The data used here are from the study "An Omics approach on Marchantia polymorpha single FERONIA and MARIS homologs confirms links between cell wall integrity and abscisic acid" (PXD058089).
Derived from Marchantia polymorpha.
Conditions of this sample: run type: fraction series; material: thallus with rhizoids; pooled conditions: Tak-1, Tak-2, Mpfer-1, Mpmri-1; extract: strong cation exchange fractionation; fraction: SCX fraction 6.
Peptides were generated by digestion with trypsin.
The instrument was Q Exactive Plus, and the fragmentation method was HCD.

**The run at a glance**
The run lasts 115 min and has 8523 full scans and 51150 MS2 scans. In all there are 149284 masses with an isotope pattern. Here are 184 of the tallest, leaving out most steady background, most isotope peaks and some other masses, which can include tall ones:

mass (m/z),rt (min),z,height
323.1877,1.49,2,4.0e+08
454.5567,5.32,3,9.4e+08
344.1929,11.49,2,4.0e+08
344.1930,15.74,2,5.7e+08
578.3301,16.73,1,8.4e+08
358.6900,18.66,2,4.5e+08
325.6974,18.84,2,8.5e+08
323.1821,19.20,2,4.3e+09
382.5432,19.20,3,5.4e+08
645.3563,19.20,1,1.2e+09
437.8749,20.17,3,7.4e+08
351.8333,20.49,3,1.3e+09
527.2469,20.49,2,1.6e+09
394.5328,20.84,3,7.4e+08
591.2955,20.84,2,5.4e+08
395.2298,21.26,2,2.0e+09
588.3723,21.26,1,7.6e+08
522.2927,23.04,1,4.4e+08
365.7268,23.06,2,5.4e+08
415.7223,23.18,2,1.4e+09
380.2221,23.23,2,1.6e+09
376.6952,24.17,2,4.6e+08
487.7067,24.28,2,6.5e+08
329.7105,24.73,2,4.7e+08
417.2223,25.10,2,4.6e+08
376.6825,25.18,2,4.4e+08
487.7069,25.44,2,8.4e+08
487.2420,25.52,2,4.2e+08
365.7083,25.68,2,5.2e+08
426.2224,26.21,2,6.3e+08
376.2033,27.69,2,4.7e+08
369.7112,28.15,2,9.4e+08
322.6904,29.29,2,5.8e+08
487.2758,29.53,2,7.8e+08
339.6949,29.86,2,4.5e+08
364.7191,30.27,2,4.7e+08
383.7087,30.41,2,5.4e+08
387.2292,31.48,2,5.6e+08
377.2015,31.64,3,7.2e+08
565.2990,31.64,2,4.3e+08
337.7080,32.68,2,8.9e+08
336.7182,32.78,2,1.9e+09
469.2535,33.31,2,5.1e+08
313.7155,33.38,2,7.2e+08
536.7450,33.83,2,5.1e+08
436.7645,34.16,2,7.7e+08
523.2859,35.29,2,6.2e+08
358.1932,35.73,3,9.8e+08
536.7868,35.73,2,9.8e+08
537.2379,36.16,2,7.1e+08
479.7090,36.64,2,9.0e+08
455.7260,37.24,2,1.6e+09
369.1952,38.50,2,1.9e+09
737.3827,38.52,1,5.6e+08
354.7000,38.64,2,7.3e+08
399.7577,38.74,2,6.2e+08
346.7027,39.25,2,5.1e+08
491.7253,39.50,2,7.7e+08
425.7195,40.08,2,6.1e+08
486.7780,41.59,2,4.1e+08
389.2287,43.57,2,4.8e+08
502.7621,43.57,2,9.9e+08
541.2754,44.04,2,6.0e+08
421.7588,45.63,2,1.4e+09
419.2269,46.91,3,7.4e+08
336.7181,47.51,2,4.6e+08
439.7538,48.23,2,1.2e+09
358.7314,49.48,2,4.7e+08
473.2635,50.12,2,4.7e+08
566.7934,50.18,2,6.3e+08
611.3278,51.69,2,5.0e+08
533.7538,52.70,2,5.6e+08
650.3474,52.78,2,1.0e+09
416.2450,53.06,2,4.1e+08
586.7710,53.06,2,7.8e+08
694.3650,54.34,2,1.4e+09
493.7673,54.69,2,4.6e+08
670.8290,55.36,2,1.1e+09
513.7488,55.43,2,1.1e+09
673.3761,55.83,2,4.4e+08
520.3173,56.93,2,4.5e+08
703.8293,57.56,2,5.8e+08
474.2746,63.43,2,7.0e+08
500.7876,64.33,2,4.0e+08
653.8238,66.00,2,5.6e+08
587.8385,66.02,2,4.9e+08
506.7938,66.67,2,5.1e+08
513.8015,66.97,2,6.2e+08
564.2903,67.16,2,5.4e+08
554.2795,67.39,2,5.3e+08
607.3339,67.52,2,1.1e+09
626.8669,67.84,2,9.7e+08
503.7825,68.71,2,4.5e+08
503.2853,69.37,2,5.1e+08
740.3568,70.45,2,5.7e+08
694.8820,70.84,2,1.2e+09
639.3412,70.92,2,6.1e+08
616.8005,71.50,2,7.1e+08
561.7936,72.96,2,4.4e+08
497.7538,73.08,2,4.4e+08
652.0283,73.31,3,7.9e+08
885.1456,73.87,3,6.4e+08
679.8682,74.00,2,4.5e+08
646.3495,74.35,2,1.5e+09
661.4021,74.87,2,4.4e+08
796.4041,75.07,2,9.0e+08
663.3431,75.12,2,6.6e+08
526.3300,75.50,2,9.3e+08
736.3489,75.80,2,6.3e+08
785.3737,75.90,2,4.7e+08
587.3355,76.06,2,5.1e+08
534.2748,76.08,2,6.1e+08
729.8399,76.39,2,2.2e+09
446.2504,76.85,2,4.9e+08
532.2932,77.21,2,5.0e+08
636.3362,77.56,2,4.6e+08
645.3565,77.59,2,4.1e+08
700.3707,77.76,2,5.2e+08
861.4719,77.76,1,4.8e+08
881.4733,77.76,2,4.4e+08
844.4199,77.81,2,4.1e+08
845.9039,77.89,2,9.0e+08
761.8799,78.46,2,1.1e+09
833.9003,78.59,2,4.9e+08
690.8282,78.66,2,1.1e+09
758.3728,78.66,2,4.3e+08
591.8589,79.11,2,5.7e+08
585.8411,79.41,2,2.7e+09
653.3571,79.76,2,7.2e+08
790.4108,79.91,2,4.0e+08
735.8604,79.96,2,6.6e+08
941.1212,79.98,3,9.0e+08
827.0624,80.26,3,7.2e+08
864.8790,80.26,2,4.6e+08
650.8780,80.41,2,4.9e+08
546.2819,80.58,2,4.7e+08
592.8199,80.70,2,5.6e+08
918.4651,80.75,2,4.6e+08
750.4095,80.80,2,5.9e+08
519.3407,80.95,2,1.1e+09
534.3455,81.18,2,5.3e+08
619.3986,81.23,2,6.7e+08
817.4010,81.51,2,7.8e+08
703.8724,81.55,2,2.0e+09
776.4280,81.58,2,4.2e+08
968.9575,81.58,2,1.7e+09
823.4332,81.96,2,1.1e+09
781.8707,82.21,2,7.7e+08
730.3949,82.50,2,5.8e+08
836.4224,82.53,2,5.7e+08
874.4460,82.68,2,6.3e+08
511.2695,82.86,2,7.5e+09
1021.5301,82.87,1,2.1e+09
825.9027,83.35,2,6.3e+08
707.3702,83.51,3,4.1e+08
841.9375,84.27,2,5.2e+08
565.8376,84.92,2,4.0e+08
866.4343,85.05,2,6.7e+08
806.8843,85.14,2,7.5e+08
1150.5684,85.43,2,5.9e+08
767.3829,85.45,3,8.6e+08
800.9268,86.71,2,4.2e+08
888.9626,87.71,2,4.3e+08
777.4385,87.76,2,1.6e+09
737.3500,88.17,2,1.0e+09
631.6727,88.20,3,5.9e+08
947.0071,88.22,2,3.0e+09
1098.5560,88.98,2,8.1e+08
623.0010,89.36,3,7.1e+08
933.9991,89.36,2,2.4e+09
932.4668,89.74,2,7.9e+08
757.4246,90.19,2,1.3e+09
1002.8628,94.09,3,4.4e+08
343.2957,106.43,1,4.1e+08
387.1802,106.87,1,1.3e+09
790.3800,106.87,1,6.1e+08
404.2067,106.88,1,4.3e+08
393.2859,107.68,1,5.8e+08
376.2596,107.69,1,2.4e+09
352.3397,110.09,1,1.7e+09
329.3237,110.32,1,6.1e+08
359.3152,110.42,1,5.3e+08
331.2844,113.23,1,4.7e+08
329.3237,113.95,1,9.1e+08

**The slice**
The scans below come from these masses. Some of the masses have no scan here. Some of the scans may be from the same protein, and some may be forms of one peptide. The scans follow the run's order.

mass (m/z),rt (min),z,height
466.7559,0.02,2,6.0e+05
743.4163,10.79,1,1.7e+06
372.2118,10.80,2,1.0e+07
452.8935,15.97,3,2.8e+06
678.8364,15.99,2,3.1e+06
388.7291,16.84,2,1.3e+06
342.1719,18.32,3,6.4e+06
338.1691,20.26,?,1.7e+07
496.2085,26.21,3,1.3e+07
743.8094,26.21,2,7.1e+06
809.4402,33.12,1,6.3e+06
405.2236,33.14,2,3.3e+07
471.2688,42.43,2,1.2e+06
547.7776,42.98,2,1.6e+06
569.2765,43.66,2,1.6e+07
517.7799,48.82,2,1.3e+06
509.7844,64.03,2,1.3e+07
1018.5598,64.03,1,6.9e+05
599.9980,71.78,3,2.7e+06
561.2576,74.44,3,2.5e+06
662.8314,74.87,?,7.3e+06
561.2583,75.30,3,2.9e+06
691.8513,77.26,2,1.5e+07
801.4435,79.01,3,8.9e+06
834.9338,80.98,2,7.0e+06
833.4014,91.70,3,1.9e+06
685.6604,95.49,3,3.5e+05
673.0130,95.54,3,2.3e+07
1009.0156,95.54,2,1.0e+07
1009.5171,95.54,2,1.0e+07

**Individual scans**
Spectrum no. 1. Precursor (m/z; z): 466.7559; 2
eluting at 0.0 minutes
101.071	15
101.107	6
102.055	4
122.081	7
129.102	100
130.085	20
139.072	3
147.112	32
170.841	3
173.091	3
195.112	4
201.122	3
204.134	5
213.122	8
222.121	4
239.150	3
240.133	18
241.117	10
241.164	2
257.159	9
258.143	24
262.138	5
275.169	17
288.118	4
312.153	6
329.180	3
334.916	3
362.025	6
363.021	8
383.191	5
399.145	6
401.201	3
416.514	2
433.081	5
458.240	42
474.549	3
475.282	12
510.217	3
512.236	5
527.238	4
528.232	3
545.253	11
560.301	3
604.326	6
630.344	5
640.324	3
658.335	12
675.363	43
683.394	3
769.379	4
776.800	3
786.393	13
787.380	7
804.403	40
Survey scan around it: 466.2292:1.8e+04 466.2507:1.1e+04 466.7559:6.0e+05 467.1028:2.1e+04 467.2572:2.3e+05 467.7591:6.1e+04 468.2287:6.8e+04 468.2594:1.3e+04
Peaks accounted for:
101.07 imm Q
101.11 a1
102.06 imm E
129.10 y1-H2O
130.09 y1-NH3
147.11 y1
201.12 int. SI
240.13 b2-H2O
241.12 b2-NH3
257.16 y2-H2O
258.14 b2
275.17 y2
288.12 int. AES
312.15 b3-NH3
329.18 b3
401.20 int. AESI
458.24 prec-NH3^2+
475.28 y4
527.24 b5-H2O
528.23 b5-NH3
545.25 b5
604.33 y5
630.34 a6
640.32 b6-H2O
658.34 b6
675.36 y6
786.39 b7
787.38 y7-NH3
804.40 y7
Peptide matches: {"KEAESIQK": "very strong, 99%"}

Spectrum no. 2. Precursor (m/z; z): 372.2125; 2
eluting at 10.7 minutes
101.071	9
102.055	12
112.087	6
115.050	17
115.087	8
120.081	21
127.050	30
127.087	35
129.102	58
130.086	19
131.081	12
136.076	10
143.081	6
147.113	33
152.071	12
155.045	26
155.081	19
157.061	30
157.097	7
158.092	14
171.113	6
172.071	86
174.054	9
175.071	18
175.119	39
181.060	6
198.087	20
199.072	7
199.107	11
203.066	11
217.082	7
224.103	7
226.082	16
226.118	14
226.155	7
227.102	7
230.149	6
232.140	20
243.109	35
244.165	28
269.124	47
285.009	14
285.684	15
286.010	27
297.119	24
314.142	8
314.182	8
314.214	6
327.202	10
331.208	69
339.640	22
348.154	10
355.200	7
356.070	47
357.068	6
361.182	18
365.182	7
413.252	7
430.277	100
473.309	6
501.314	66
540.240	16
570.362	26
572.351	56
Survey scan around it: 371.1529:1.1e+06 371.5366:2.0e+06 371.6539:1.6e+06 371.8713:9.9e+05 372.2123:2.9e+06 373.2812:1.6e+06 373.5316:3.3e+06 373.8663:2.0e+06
Peaks accounted for:
112.09 imm R-NH3
115.09 int. AA-CO
129.10 int. VG-CO
143.08 int. AA
155.05 b2-NH3
157.10 int. VG
158.09 y1-NH3
171.11 int. AV
172.07 b2
175.12 y1
226.08 b3-NH3
243.11 b3
297.12 b4-NH3
314.14 b4
314.18 y3-NH3
327.20 int. AVGV
331.21 y3
413.25 y4-NH3
430.28 y4
501.31 y5
572.35 y6
Peptide matches: {"GNAAVGVR": "very strong, 99%"}

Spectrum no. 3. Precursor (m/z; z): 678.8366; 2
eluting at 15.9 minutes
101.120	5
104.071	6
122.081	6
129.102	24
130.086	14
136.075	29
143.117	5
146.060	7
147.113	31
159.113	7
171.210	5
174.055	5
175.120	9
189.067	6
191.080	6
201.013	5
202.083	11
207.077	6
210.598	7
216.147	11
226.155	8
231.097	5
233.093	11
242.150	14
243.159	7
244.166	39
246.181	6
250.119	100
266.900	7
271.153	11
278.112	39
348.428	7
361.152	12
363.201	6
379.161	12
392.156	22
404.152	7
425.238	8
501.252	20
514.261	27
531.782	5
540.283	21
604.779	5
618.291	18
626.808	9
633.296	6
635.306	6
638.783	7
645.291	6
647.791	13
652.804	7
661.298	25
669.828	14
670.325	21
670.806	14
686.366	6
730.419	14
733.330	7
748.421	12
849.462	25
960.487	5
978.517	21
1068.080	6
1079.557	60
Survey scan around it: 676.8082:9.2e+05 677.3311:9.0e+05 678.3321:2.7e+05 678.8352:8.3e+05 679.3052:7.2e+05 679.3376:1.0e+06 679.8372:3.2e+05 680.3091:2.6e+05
Peaks accounted for:
129.10 y1-H2O
130.09 y1-NH3
136.08 imm Y
147.11 y1
231.10 int. TE
246.18 y2
250.12 a2
278.11 b2
361.15 b3-H2O
379.16 b3
425.24 y8^2+
540.28 y10^2+
669.83 prec-H2O^2+
670.33 prec-NH3^2+
748.42 y7
849.46 y8
978.52 y9
1079.56 y10
Peptide matches: {"NYTETSGKETVK": "very strong, 99%"}

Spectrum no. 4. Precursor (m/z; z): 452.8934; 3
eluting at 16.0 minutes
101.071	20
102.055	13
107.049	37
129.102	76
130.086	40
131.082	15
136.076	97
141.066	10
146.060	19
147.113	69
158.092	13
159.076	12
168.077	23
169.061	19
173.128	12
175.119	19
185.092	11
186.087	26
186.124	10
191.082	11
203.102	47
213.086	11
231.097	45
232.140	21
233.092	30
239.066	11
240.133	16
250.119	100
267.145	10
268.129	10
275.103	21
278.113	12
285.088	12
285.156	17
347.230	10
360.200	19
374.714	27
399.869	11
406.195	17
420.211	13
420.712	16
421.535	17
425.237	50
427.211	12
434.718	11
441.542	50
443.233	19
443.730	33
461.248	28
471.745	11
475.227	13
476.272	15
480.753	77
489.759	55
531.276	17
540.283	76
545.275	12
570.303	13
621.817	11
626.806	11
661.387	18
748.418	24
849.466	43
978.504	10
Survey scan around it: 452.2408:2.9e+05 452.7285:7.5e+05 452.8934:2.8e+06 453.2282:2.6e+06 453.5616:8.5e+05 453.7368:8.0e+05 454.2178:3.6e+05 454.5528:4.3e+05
The same neutral mass as scan 3, at another charge and at about the same time. The peaks in common include scan 3's b2, y1, y7, y8, y8^2+, y9 and y10^2+.
Peaks accounted for:
102.06 imm E
129.10 y1-H2O
130.09 y1-NH3
136.08 imm Y
147.11 y1
186.12 int. GK
203.10 int. TE-CO
213.09 int. TE-H2O
231.10 int. TE
250.12 a2
278.11 b2
347.23 y3
374.71 y7^2+
425.24 y8^2+
476.27 y4
480.75 y9-H2O^2+
489.76 y9^2+
531.28 y10-H2O^2+
540.28 y10^2+
621.82 y11^2+
661.39 y6
748.42 y7
849.47 y8
978.50 y9
Peptide matches: {"NYTETSGKETVK": "very strong, 99%"}

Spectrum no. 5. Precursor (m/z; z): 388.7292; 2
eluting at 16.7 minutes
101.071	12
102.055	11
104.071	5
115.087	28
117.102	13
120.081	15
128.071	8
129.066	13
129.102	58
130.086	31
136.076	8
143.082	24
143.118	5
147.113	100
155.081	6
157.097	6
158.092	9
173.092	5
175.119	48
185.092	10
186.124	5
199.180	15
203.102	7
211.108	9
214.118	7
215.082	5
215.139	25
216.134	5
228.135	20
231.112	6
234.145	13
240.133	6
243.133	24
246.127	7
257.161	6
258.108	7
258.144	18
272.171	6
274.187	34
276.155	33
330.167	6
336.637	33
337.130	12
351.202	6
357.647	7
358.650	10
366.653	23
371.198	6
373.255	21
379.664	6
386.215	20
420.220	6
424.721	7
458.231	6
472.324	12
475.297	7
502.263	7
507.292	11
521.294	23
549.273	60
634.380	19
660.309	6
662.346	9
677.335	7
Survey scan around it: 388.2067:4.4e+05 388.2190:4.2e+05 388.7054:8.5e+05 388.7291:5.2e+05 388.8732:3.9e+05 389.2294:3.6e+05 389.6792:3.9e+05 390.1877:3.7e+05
Peaks accounted for:
115.09 a2
129.10 y1-H2O
130.09 y1-NH3
143.08 b2
147.11 y1
216.13 y2-H2O
234.15 y2
521.29 y5
634.38 y6
Peptide matches: {"AALSTVSK": "very strong, 98%"}

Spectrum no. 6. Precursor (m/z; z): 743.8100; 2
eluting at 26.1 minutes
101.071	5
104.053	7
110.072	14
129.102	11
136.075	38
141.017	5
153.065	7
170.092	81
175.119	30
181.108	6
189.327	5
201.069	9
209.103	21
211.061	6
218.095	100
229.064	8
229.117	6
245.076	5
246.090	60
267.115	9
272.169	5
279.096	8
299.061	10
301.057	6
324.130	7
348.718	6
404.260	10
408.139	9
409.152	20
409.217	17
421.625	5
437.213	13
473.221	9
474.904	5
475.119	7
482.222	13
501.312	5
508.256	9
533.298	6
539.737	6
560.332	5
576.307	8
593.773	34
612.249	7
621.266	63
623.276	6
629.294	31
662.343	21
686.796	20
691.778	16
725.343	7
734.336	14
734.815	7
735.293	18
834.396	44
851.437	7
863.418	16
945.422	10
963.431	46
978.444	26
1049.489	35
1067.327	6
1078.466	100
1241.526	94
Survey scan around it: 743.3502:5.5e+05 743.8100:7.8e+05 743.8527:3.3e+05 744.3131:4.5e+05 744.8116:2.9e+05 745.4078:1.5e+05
Peaks accounted for:
104.05 imm M
136.08 imm Y
175.12 y1
218.10 a2
229.06 b2-NH3
245.08 int. DE
246.09 b2
279.10 int. YD
404.26 y3
408.14 int. YDE
409.15 b3
473.22 y8-H2O^2+
482.22 y8^2+
533.30 y4
539.74 y9^2+
621.27 y10^2+
662.34 y5
686.80 y11^2+
735.29 prec-NH3^2+
834.40 y7
945.42 y8-H2O
963.43 y8
1078.47 y9
1241.53 y10
Peptide matches: {"NMYDEGDEETKR": "very strong, 99%"}

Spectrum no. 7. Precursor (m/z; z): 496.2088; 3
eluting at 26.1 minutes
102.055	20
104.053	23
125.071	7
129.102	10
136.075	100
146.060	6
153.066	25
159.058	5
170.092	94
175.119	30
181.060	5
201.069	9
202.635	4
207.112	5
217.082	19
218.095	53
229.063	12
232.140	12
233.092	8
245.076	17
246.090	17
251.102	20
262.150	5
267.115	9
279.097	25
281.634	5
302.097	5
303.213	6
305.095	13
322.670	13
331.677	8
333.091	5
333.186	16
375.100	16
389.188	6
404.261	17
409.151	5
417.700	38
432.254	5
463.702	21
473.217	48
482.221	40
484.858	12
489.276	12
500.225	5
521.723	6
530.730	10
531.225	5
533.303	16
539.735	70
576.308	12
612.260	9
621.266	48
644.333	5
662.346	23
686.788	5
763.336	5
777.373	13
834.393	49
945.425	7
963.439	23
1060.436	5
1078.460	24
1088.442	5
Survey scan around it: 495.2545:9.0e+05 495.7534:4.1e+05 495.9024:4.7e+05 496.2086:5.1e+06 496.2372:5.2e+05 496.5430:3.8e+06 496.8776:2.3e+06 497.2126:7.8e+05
Same neutral mass as scan 6, in a different charge state and at about the same time. Recurring here: scan 6's y5, y7, y8, y8^2+, y9, y9^2+, y10^2+ and y11^2+.
Peaks accounted for:
102.06 imm E
104.05 imm M
136.08 imm Y
175.12 y1
202.64 y3^2+
217.08 int. DE-CO
218.10 a2
229.06 b2-NH3
245.08 int. DE
246.09 b2
251.10 int. YD-CO
279.10 int. YD
302.10 int. DEG
303.21 y2
322.67 y5-H2O^2+
331.68 y5^2+
389.19 y6^2+
404.26 y3
409.15 b3
417.70 y7^2+
473.22 y8-H2O^2+
482.22 y8^2+
530.73 y9-H2O^2+
531.23 y9-NH3^2+
533.30 y4
539.74 y9^2+
612.26 y10-H2O^2+
621.27 y10^2+
644.33 y5-H2O
662.35 y5
686.79 y11^2+
777.37 y6
834.39 y7
945.43 y8-H2O
963.44 y8
1078.46 y9
Peptide matches: {"NMYDEGDEETKR": "very strong, 99%"}

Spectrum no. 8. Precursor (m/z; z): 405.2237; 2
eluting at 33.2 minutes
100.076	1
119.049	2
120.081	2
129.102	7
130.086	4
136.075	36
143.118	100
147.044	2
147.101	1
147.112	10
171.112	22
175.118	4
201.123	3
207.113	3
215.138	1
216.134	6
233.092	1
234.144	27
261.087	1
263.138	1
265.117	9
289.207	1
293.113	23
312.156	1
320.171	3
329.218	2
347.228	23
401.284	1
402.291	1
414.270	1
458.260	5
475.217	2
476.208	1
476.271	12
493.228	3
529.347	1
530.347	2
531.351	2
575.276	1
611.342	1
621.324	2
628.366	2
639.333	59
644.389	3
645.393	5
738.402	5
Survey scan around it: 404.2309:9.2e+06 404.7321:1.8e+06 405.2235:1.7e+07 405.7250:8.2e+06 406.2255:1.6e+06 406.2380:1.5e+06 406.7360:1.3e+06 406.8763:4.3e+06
Peaks accounted for:
129.10 y1-H2O
130.09 y1-NH3
136.08 imm Y
143.12 a2
147.11 y1
171.11 b2
201.12 int. LS
216.13 y2-H2O
234.14 y2
263.14 int. VY
265.12 int. YE-CO
293.11 int. YE
320.17 y5^2+
329.22 y3-H2O
347.23 y3
458.26 y4-H2O
476.27 y4
493.23 int. YELS
621.32 y5-H2O
639.33 y5
738.40 y6
Peptide matches: {"AVYELSK": "very strong, 99%"}

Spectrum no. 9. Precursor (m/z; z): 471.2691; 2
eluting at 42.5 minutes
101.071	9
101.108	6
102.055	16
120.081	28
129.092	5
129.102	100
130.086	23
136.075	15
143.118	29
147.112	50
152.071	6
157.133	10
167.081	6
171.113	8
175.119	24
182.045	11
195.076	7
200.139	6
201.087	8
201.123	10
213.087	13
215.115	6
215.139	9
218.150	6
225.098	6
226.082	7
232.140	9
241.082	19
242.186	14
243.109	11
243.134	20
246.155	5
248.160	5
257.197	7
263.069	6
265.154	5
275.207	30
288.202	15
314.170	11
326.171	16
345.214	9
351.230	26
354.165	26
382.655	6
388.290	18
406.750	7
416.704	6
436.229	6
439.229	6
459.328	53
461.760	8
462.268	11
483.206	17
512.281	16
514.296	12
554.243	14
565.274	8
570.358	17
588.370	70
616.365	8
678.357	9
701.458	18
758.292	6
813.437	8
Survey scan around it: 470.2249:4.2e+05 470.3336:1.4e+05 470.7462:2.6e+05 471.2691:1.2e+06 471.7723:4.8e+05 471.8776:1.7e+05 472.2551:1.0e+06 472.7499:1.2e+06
Peaks accounted for:
101.07 imm Q
101.11 imm K
102.06 imm E
129.10 y1-H2O
130.09 y1-NH3
147.11 y1
201.09 int. EA
213.09 a2
215.14 int. EI-CO
241.08 b2
242.19 int. LK
243.13 int. EI
257.20 y2-H2O
275.21 y2
314.17 int. IEA
326.17 a3
351.23 y6^2+
354.17 b3
388.29 y3
406.75 y7-H2O^2+
459.33 y4
483.21 b4
554.24 b5
570.36 y5-H2O
588.37 y5
701.46 y6
Peptide matches: {"[Gln->pyro-Glu]-QEIEALKK": "very strong, 99%"}

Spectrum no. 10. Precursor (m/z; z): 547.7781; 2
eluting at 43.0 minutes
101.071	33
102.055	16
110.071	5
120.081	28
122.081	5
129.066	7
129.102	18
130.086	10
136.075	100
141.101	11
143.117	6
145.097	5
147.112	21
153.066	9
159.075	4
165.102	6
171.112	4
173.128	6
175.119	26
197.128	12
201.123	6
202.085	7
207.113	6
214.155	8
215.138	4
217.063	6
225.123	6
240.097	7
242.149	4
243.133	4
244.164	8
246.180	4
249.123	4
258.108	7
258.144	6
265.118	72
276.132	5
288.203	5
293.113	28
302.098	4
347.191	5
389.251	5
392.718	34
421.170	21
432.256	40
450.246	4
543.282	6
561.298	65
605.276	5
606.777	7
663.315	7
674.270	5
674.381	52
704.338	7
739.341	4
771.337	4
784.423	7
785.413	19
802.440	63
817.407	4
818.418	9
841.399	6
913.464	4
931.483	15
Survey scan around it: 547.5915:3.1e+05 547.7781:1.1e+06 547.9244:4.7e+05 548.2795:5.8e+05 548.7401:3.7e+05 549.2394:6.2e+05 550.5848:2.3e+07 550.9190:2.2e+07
Peaks accounted for:
101.07 imm Q
102.06 imm E
136.08 imm Y
173.13 int. SL-CO
175.12 y1
201.12 int. SL
214.16 int. QI-CO
215.14 int. IE-CO
225.12 int. IE-H2O
240.10 int. EQ-H2O
242.15 int. QI
243.13 int. IE
258.11 int. EQ
258.14 int. GSL
265.12 a2
288.20 y2
293.11 b2
392.72 y7-H2O^2+
421.17 b3
432.26 y4
561.30 y5
674.38 y6
784.42 y7-H2O
785.41 y7-NH3
802.44 y7
913.46 y8-H2O
931.48 y8
Peptide matches: {"YEQIEGSLR": "very strong, 99%"}

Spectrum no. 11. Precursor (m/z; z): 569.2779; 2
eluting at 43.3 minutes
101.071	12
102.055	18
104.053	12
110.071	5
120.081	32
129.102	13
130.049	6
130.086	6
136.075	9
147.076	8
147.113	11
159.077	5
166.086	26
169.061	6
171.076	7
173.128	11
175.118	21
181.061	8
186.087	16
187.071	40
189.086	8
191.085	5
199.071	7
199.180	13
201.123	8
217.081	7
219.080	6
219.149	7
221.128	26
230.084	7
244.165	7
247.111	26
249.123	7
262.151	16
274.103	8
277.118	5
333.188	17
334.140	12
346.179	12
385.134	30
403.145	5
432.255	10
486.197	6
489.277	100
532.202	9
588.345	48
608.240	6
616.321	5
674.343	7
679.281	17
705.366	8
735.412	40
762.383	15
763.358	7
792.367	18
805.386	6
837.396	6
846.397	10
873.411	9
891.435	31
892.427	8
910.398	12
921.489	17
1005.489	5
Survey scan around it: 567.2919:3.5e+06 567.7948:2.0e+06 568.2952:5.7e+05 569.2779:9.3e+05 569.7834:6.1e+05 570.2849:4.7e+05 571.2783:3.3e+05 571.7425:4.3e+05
Peaks accounted for:
102.06 a1
120.08 imm F
159.08 int. SA
169.06 int. GE-H2O
175.12 y1
187.07 int. GE
189.09 a2
199.07 b2-H2O
217.08 b2
249.12 int. EF-CO
274.10 b3
277.12 int. EF
333.19 y3
334.14 int. GEF
385.13 b4-H2O
403.15 b4
432.26 y4
489.28 y5
532.20 b5-H2O
588.35 y6
735.41 y7
Peptide matches: {"ESGEFVGVSAR": "very strong, 99%"}

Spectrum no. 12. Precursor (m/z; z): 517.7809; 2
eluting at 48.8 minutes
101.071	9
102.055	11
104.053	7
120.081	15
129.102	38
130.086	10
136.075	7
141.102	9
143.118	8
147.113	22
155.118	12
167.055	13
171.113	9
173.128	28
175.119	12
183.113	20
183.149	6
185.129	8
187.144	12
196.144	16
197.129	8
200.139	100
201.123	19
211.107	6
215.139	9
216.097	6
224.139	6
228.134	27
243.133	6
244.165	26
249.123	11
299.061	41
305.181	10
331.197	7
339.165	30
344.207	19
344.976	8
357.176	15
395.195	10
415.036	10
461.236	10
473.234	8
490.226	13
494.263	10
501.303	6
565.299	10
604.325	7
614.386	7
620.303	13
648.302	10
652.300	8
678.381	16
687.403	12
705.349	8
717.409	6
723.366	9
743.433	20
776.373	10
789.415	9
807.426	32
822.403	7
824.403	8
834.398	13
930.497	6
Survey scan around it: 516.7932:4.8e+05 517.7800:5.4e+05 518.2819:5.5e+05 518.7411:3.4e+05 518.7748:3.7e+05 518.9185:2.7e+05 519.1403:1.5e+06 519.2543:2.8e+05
Peaks accounted for:
102.06 imm E
104.05 imm M
129.10 y1-H2O
130.09 y1-NH3
147.11 y1
200.14 a2
211.11 b2-NH3
228.13 b2
331.20 y3-CH4SO
339.17 b3-H2O
357.18 b3
395.20 y3
494.26 y4
501.30 y5-CH4SO
565.30 y5
614.39 y6-CH4SO
678.38 y6
743.43 y7-CH4SO
789.42 y7-H2O
807.43 y7
Peptide matches: {"NIEIAVM[Oxidation]TK": "very strong, 99%"}

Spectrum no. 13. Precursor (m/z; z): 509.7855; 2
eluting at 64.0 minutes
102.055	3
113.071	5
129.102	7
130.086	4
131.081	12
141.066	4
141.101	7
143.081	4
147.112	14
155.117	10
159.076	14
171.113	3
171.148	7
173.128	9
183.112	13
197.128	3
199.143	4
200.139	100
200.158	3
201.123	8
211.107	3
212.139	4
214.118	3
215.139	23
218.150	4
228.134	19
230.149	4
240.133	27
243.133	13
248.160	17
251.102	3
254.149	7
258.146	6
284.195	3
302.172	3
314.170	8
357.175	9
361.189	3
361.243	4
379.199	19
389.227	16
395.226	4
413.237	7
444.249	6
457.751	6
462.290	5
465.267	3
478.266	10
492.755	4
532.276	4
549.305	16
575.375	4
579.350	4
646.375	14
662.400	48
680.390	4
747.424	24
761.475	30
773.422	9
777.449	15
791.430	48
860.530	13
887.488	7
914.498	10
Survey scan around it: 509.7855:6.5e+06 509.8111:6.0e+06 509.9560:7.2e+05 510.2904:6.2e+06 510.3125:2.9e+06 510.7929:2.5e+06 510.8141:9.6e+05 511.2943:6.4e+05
Relative to scan 12, this peptide measures about 15.99 Da lighter. Shared peaks include that scan's b2, b3 and y1. Moved by the same mass: scan 12's y3 to 379.20, y4 to 478.27, y5 to 549.31, y7 to 791.43.
Peaks accounted for:
102.06 imm E
129.10 y1-H2O
130.09 y1-NH3
147.11 y1
171.11 int. AV
200.14 a2
211.11 b2-NH3
215.14 int. IE-CO
228.13 b2
230.15 y2-H2O
243.13 int. IE
248.16 y2
284.20 int. IAV
314.17 int. EIA
357.18 b3
361.19 y3-H2O
379.20 y3
413.24 int. EIAV
444.25 y8-NH3^2+
478.27 y4
532.28 y5-NH3
549.31 y5
773.42 y7-H2O
791.43 y7
887.49 y8-NH3
Peptide matches: {"NIEIAVMTK": "very strong, 99%"}
Further peaks fit a co-eluting peptide: GTVVSLTLTK (2+), giving b2 159.08, b3 258.15, y3 361.24, y4 462.29, y5 575.38, y7 761.48

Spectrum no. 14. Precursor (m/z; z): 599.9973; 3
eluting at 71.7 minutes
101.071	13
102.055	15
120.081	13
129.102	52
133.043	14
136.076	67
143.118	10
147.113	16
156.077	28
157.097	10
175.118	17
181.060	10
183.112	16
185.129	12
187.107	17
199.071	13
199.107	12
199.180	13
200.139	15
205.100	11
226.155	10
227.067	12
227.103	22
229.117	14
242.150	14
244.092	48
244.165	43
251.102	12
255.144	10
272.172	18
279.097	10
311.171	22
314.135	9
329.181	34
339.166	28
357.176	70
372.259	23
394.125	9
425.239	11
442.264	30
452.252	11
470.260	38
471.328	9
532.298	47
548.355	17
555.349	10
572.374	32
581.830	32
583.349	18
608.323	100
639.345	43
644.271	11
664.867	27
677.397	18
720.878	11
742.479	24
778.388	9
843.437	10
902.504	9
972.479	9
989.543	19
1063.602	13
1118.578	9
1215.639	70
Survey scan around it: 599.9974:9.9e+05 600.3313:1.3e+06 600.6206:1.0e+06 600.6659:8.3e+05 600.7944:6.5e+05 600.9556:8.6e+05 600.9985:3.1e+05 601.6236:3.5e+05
Peaks accounted for:
102.06 imm E
129.10 y1-H2O
133.04 imm C(cam)
147.11 y1
185.13 int. AI
199.11 int. PE-CO
226.16 y2-H2O
227.10 int. PE
229.12 b2
242.15 int. GAI
244.09 int. N[Deamidated]GA
244.17 y2
314.14 int. PES
329.18 a4
339.17 b4-H2O
357.18 b4
372.26 y3
442.26 a5
452.25 b5-H2O
470.26 b5
471.33 y4
555.35 y5-NH3
572.37 y5
583.35 b6
608.32 y11^2+
644.27 int. PESC[Carbamidomethyl]GI
664.87 y12^2+
742.48 y7
902.50 y8
989.54 y9
1118.58 y10
1215.64 y11
Peptide matches: {"LN[Deamidated]GAIIPESC[Carbamidomethyl]GITVKPK": "very strong, 98%"}

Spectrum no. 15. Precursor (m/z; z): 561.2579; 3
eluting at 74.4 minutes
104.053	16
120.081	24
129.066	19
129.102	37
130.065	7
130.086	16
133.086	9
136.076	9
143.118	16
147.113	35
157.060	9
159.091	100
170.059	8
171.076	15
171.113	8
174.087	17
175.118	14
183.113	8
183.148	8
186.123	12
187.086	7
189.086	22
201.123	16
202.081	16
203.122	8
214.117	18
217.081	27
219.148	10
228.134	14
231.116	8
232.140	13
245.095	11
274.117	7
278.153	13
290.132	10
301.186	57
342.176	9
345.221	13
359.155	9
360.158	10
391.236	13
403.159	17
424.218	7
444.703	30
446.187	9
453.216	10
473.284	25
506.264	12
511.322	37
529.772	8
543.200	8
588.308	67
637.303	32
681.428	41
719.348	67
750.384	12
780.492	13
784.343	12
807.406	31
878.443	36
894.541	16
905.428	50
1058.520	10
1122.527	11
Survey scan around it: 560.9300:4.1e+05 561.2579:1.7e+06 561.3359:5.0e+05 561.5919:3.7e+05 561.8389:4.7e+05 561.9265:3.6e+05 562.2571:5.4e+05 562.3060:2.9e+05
Peaks accounted for:
104.05 imm M
129.10 y1-H2O
130.09 y1-NH3
147.11 y1
174.09 a2
202.08 b2
278.15 y2
359.16 int. DKD
360.16 int. IMD
391.24 y3
446.19 int. SDKD
506.26 y4
543.20 b5-NH3
637.30 y5
750.38 y6
807.41 y7
878.44 y8
1122.53 y10
Peptide matches: {"NSDKDPM[Oxidation]AGIMDLMK": "very strong, 99%"}

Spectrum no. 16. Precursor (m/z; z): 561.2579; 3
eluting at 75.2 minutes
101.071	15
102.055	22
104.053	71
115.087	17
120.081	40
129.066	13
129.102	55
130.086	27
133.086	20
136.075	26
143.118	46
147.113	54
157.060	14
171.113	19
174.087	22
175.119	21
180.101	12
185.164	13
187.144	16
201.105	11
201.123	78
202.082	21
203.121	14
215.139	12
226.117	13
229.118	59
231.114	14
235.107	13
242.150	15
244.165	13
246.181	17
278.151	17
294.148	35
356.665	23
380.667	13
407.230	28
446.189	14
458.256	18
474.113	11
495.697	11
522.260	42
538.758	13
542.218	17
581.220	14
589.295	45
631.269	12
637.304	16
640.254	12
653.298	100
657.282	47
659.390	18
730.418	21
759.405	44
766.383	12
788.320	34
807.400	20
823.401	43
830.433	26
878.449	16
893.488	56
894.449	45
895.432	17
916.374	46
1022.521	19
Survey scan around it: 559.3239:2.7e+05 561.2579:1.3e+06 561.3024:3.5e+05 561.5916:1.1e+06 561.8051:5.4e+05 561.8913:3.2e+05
Peaks accounted for:
104.05 imm M
129.10 y1-H2O
130.09 y1-NH3
147.11 y1
174.09 a2
202.08 b2
242.15 int. AGI
294.15 y2
407.23 y3
446.19 int. SDKD
522.26 y4
542.22 b5-H2O
640.25 b6-NH3
653.30 y5
657.28 b6
759.41 y7-CH4SO
766.38 y6
788.32 b7
823.40 y7
894.45 y8
916.37 b9
Peptide matches: {"NSDKDPMAGIMDLM[Oxidation]K": "very strong, 99%"}

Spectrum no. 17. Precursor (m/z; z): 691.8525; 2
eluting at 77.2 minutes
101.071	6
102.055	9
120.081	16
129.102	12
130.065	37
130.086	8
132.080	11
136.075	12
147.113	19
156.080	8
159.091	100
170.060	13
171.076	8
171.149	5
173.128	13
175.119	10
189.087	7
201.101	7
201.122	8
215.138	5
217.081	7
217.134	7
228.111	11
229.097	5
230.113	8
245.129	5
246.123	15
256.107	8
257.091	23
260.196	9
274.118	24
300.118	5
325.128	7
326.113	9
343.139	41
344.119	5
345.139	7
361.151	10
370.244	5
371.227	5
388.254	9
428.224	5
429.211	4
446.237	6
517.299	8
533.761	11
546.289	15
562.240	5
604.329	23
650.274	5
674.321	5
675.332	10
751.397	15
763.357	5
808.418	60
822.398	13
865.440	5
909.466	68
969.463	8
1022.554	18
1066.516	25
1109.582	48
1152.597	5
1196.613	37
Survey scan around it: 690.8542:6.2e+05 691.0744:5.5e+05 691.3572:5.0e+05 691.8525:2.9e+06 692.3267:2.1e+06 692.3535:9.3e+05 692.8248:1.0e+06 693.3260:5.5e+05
Peaks accounted for:
101.07 imm Q
102.06 imm E
120.08 imm F
129.10 y1-H2O
130.09 y1-NH3
147.11 y1
159.09 imm W
173.13 int. SL-CO
201.12 int. SL
215.14 int. LT
217.08 int. SE
246.12 a2
256.11 b2-H2O
260.20 y2
274.12 b2
343.14 b3-H2O
345.14 int. SEQ
361.15 b3
370.24 y3-H2O
371.23 y3-NH3
388.25 y3
517.30 y4
546.29 y10-H2O^2+
604.33 y5
751.40 y6
808.42 y7
909.47 y8
1022.55 y9
1109.58 y10
1196.61 y11
Peptide matches: {"WSSLTGFSEQIK": "very strong, 99%"}
Further peaks fit a co-eluting peptide: TSEPFFLEEER (2+), giving y1 175.12, b2 189.09, y5 675.33, b7 822.40, y7 969.46, y8 1066.52

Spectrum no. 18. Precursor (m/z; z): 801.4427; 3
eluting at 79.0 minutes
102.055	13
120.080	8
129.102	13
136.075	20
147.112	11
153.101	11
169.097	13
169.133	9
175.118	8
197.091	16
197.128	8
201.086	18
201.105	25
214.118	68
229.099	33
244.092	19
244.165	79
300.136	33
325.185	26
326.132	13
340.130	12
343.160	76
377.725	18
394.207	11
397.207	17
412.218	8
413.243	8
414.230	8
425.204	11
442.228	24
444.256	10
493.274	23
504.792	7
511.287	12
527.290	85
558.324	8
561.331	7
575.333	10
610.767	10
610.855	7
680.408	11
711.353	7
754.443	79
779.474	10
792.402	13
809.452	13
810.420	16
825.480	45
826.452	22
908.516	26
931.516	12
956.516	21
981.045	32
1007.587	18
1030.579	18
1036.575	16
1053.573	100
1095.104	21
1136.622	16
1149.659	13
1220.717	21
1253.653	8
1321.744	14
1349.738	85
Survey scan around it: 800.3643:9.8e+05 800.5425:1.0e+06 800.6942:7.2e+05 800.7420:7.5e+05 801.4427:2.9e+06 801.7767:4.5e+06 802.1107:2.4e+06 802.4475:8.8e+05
Peaks accounted for:
102.06 imm E
129.10 y1-H2O
147.11 y1
169.10 int. AP
169.13 int. PV-CO
197.09 b2-NH3
197.13 int. PV
201.09 int. AE
201.11 int. PM-CO
214.12 b2
229.10 int. PM
244.09 int. NE
244.17 y2
300.14 int. PMA
325.19 int. PVQ
326.13 b3-NH3
343.16 b3
377.73 y7^2+
412.22 int. PVQS
413.24 y8^2+
414.23 a4
425.20 b4-NH3
442.23 b4
511.29 int. PVQSV
527.29 y10^2+
558.32 y5
575.33 b10^2+
610.86 b11^2+
754.44 y7
825.48 y8
931.52 y17^2+
956.52 y9
981.05 y18^2+
1030.58 y19^2+
1036.58 b9
1053.57 y10
1095.10 y20^2+
1149.66 b10
1253.65 y12
1321.74 a12
1349.74 b12
Peptide matches: {"VNEVVERPLLAEPMAPVQSVPK": "very strong, 99%"}

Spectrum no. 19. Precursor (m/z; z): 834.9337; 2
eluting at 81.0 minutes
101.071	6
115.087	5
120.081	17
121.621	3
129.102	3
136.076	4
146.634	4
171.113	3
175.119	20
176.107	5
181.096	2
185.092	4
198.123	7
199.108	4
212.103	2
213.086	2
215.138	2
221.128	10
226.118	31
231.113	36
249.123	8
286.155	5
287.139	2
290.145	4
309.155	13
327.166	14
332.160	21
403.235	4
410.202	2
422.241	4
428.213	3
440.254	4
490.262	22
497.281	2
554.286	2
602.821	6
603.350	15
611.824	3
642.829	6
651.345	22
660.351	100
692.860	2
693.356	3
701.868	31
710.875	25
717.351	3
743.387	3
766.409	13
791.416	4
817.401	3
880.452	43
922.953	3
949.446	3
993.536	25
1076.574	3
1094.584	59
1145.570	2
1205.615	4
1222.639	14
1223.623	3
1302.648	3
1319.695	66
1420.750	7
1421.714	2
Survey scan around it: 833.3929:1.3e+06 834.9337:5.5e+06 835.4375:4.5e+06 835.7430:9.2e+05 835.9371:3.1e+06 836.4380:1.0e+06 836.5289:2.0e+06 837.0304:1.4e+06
Peaks accounted for:
101.07 imm Q
120.08 imm F
136.08 imm Y
171.11 int. TP-CO
175.12 y1
181.10 int. TP-H2O
198.12 int. PQ-CO
199.11 int. TP
215.14 int. TI
221.13 a2
226.12 int. PQ
231.11 b2-H2O
249.12 b2
290.15 y2
309.16 int. TPQ-H2O
327.17 int. TPQ
332.16 b3-H2O
428.21 int. TTPQ
490.26 y4
602.82 y10-H2O^2+
603.35 y5
611.82 y10^2+
651.35 y11-H2O^2+
660.35 y11^2+
701.87 y12-H2O^2+
710.88 y12^2+
717.35 int. PQTINY
766.41 y6
880.45 y7
993.54 y8
1076.57 y9-H2O
1094.58 y9
1205.62 y10-NH3
1222.64 y10
1319.70 y11
1420.75 y12
Peptide matches: {"FTTPQTINYISLDR": "very strong, 99%"}

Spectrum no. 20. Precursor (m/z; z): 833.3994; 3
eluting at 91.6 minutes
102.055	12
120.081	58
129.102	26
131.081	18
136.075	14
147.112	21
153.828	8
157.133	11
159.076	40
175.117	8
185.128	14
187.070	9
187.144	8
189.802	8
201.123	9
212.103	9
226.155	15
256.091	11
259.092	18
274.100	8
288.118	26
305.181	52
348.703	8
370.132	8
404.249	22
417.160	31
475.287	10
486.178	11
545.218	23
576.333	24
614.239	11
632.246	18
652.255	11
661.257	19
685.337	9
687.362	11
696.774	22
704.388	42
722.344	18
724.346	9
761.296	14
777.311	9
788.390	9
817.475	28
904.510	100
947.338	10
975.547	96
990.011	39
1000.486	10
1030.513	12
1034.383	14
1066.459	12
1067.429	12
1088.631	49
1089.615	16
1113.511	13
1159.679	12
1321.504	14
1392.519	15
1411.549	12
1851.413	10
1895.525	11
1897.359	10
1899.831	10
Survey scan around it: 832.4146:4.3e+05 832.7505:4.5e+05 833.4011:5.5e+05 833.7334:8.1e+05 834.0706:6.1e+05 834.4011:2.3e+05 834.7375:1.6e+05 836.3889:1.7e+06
Peaks accounted for:
102.06 imm E
120.08 imm F
129.10 y1-H2O
131.08 a2
147.11 y1
157.13 int. AL-CO
159.08 b2
185.13 int. AL
187.07 int. AD
201.12 y2-NH3
256.09 int. ADS-H2O
259.09 int. EE
274.10 int. ADS
288.12 b3
305.18 y3
404.25 y4
417.16 b4
475.29 y5
545.22 b5
576.33 y6
614.24 b6-H2O
632.25 b6
687.36 y7-NH3
704.39 y7
761.30 b7
817.48 y8
904.51 y9
975.55 y10
1034.38 b10
1088.63 y11
1321.50 b13-H2O
Peptide matches: {"SAEEQSEADSFGTALASLQTAVSAK": "very strong, 99%"}

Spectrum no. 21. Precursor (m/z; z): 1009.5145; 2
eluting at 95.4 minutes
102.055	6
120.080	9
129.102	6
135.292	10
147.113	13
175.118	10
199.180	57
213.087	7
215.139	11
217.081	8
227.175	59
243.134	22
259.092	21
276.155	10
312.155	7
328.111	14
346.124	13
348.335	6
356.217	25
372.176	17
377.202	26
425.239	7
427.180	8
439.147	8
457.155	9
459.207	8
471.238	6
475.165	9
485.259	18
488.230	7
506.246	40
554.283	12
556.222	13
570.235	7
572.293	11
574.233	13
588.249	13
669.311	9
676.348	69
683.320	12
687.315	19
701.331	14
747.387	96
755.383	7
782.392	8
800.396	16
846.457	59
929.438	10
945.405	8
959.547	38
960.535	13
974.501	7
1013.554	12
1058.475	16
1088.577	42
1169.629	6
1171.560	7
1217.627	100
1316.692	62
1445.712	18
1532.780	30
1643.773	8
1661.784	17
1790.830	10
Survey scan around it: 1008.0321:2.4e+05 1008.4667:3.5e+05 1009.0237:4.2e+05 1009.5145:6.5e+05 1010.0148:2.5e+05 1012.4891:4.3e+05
Peaks accounted for:
102.06 imm E
129.10 y1-H2O
147.11 y1
199.18 a2
215.14 int. LE-CO
217.08 int. ES
227.18 b2
243.13 int. LE
259.09 int. EE
276.16 y2
328.11 int. EES-H2O
346.12 int. EES
356.22 b3
372.18 int. LEE
377.20 y3
459.21 int. LEES
475.17 int. EESE
485.26 b4
488.23 y4-H2O
506.25 y4
554.28 b5-H2O
572.29 b5
676.35 y6
683.32 b6-H2O
701.33 b6
747.39 y7
782.39 b7-H2O
800.40 b7
846.46 y8
929.44 b8
959.55 y9
1058.48 b9
1088.58 y10
1171.56 b10
1217.63 y11
1316.69 y12
1445.71 y13
1532.78 y14
1643.77 y15-H2O
1661.78 y15
1790.83 y16
Peptide matches: {"LLEESEVEEIVAGIETEK selected as M+1": "very strong, 99%"}

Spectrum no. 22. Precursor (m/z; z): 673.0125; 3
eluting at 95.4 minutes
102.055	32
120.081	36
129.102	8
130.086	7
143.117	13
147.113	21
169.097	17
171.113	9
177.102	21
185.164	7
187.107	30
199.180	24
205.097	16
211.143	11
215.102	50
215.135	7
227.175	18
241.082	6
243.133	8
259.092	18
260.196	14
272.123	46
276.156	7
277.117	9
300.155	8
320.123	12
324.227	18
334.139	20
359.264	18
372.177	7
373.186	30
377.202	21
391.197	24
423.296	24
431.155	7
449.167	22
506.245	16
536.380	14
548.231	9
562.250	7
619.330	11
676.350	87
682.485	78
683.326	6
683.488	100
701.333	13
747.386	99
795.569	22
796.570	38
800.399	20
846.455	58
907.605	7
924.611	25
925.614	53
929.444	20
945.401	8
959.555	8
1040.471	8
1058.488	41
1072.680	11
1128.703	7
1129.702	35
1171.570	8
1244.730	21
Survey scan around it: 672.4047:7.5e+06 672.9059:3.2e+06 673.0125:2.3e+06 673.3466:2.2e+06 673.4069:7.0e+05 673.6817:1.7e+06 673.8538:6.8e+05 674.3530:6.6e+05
Peaks accounted for:
102.06 imm E
129.10 y1-H2O
130.09 y1-NH3
147.11 y1
199.18 a2
227.18 b2
276.16 y2
300.16 int. GIE
372.18 int. LEE
377.20 y3
506.25 y4
619.33 y5
676.35 y6
683.33 b6-H2O
701.33 b6
747.39 y7
800.40 b7
846.46 y8
929.44 b8
1040.47 b9-H2O
1058.49 b9
1171.57 b10
Peptide matches: {"LLEESEVEEIVAGIETEK": "very strong, 99%"}
Further peaks fit a co-eluting peptide: VDGFEIPLIVIK (2+), giving b2 215.10, y2 260.20, b3 272.12, y3 359.26, b5 548.23, y6 682.49, y7 795.57, y8 924.61, y10 1128.70

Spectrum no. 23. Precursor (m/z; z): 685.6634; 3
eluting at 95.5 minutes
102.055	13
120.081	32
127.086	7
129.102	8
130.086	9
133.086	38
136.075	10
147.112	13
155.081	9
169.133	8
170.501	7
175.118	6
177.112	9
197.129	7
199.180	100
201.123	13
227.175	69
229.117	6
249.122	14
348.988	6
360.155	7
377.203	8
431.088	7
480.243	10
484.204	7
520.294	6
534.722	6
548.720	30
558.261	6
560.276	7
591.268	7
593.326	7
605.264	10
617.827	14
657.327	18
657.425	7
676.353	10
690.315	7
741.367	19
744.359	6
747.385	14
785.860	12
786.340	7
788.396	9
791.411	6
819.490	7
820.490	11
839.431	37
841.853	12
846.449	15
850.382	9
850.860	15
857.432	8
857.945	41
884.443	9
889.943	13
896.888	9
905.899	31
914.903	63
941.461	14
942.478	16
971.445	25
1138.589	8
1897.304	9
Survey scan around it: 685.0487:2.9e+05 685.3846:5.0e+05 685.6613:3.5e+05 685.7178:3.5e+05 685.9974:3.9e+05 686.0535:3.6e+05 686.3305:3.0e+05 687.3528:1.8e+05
Against scan 22, the neutral mass is about 37.95 Da heavier. Recurring here: scan 22's b2, y1, y3, y6, y7 and y8.
Peaks accounted for:
102.06 imm E
129.10 y1-H2O
130.09 y1-NH3
147.11 y1
199.18 a2
227.18 b2
377.20 y3
676.35 y6
747.39 y7
785.86 y14^2+
846.45 y8
850.38 y15^2+
905.90 y16-H2O^2+
914.90 y16^2+
971.45 y17^2+
Peptide matches: {"LLEESEVEEIVAGIETEK + a potassium ion in place of a proton (+37.956 Da) (site open)": "strong, 90%"}

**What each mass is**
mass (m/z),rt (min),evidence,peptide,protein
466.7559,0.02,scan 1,KEAESIQK,Maintenance of Photosystem II under High light 2 C-terminal domain-containing protein (A0A176WPT9)
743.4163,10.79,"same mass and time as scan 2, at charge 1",GNAAVGVR,Proteasome subunit alpha type (A0A176W0K4)
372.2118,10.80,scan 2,GNAAVGVR,Proteasome subunit alpha type (A0A176W0K4)
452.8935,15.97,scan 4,NYTETSGKETVK,Proteasome subunit alpha type (A0A176W0K4)
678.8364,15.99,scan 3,NYTETSGKETVK,Proteasome subunit alpha type (A0A176W0K4)
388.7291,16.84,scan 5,AALSTVSK,Maintenance of Photosystem II under High light 2 C-terminal domain-containing protein (A0A176WPT9)
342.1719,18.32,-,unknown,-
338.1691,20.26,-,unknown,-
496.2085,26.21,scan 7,NMYDEGDEETKR,Calcyclin-binding protein (A0A176WMU5)
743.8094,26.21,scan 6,NMYDEGDEETKR,Calcyclin-binding protein (A0A176WMU5)
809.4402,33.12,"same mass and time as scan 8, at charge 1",AVYELSK,Maintenance of Photosystem II under High light 2 C-terminal domain-containing protein (A0A176WPT9)
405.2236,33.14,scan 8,AVYELSK,Maintenance of Photosystem II under High light 2 C-terminal domain-containing protein (A0A176WPT9)
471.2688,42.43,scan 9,[Gln->pyro-Glu]-QEIEALKK,Calcyclin-binding protein (A0A176WMU5)
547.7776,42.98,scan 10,YEQIEGSLR,PA domain-containing protein (A0AAF6ANU0)
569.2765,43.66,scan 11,ESGEFVGVSAR,PA domain-containing protein (A0AAF6ANU0)
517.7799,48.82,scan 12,NIEIAVM[Oxidation]TK,Proteasome subunit alpha type (A0A176W0K4)
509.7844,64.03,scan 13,NIEIAVMTK,Proteasome subunit alpha type (A0A176W0K4)
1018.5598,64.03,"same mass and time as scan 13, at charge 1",NIEIAVMTK,Proteasome subunit alpha type (A0A176W0K4)
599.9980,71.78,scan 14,LN[Deamidated]GAIIPESC[Carbamidomethyl]GITVKPK,Calcyclin-binding protein (A0A176WMU5)
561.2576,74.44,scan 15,NSDKDPM[Oxidation]AGIMDLMK,Calcyclin-binding protein (A0A176WMU5)
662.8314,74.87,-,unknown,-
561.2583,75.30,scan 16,NSDKDPMAGIMDLM[Oxidation]K,Calcyclin-binding protein (A0A176WMU5)
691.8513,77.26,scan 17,WSSLTGFSEQIK,Maintenance of Photosystem II under High light 2 C-terminal domain-containing protein (A0A176WPT9)
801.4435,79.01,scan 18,VNEVVERPLLAEPMAPVQSVPK,Calcyclin-binding protein (A0A176WMU5)
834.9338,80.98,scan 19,FTTPQTINYISLDR,Calcyclin-binding protein (A0A176WMU5)
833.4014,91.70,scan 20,SAEEQSEADSFGTALASLQTAVSAK,Maintenance of Photosystem II under High light 2 C-terminal domain-containing protein (A0A176WPT9)
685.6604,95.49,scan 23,LLEESEVEEIVAGIETEK + a potassium ion in place of a proton (+37.956 Da) (site open),Proteasome subunit alpha type (A0A176W0K4)
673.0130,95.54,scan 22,LLEESEVEEIVAGIETEK,Proteasome subunit alpha type (A0A176W0K4)
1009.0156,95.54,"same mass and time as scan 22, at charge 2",LLEESEVEEIVAGIETEK,Proteasome subunit alpha type (A0A176W0K4)
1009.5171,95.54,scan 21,LLEESEVEEIVAGIETEK selected as M+1,Proteasome subunit alpha type (A0A176W0K4)

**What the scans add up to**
- Scans 1, 5, 8, 17 and 20: 5 peptides of Maintenance of Photosystem II under High light 2 C-terminal domain-containing protein (AXG93_2528s2120, A0A176WPT9). These scans cover residues 111-125, 153-185 and 204-215 of its 217 residues.
- Scans 2, 3, 4, 12, 13, 21, 22 and 23: 4 peptides of Proteasome subunit alpha type (AXG93_4542s1180, A0A176W0K4). These scans cover residues 30-37, 188-199, 215-223 and 229-246 of its 259 residues.
- Scans 6, 7, 9, 14, 15, 16, 18 and 19: 6 peptides of Calcyclin-binding protein (AXG93_1593s1530, A0A176WMU5). These scans cover residues 32-39, 136-171, 223-239 and 268-294 of its 318 residues.
- Scans 10 and 11: 2 peptides of PA domain-containing protein (Mp_1g10920, A0AAF6ANU0). These scans cover residues 65-75 and 547-555 of its 555 residues.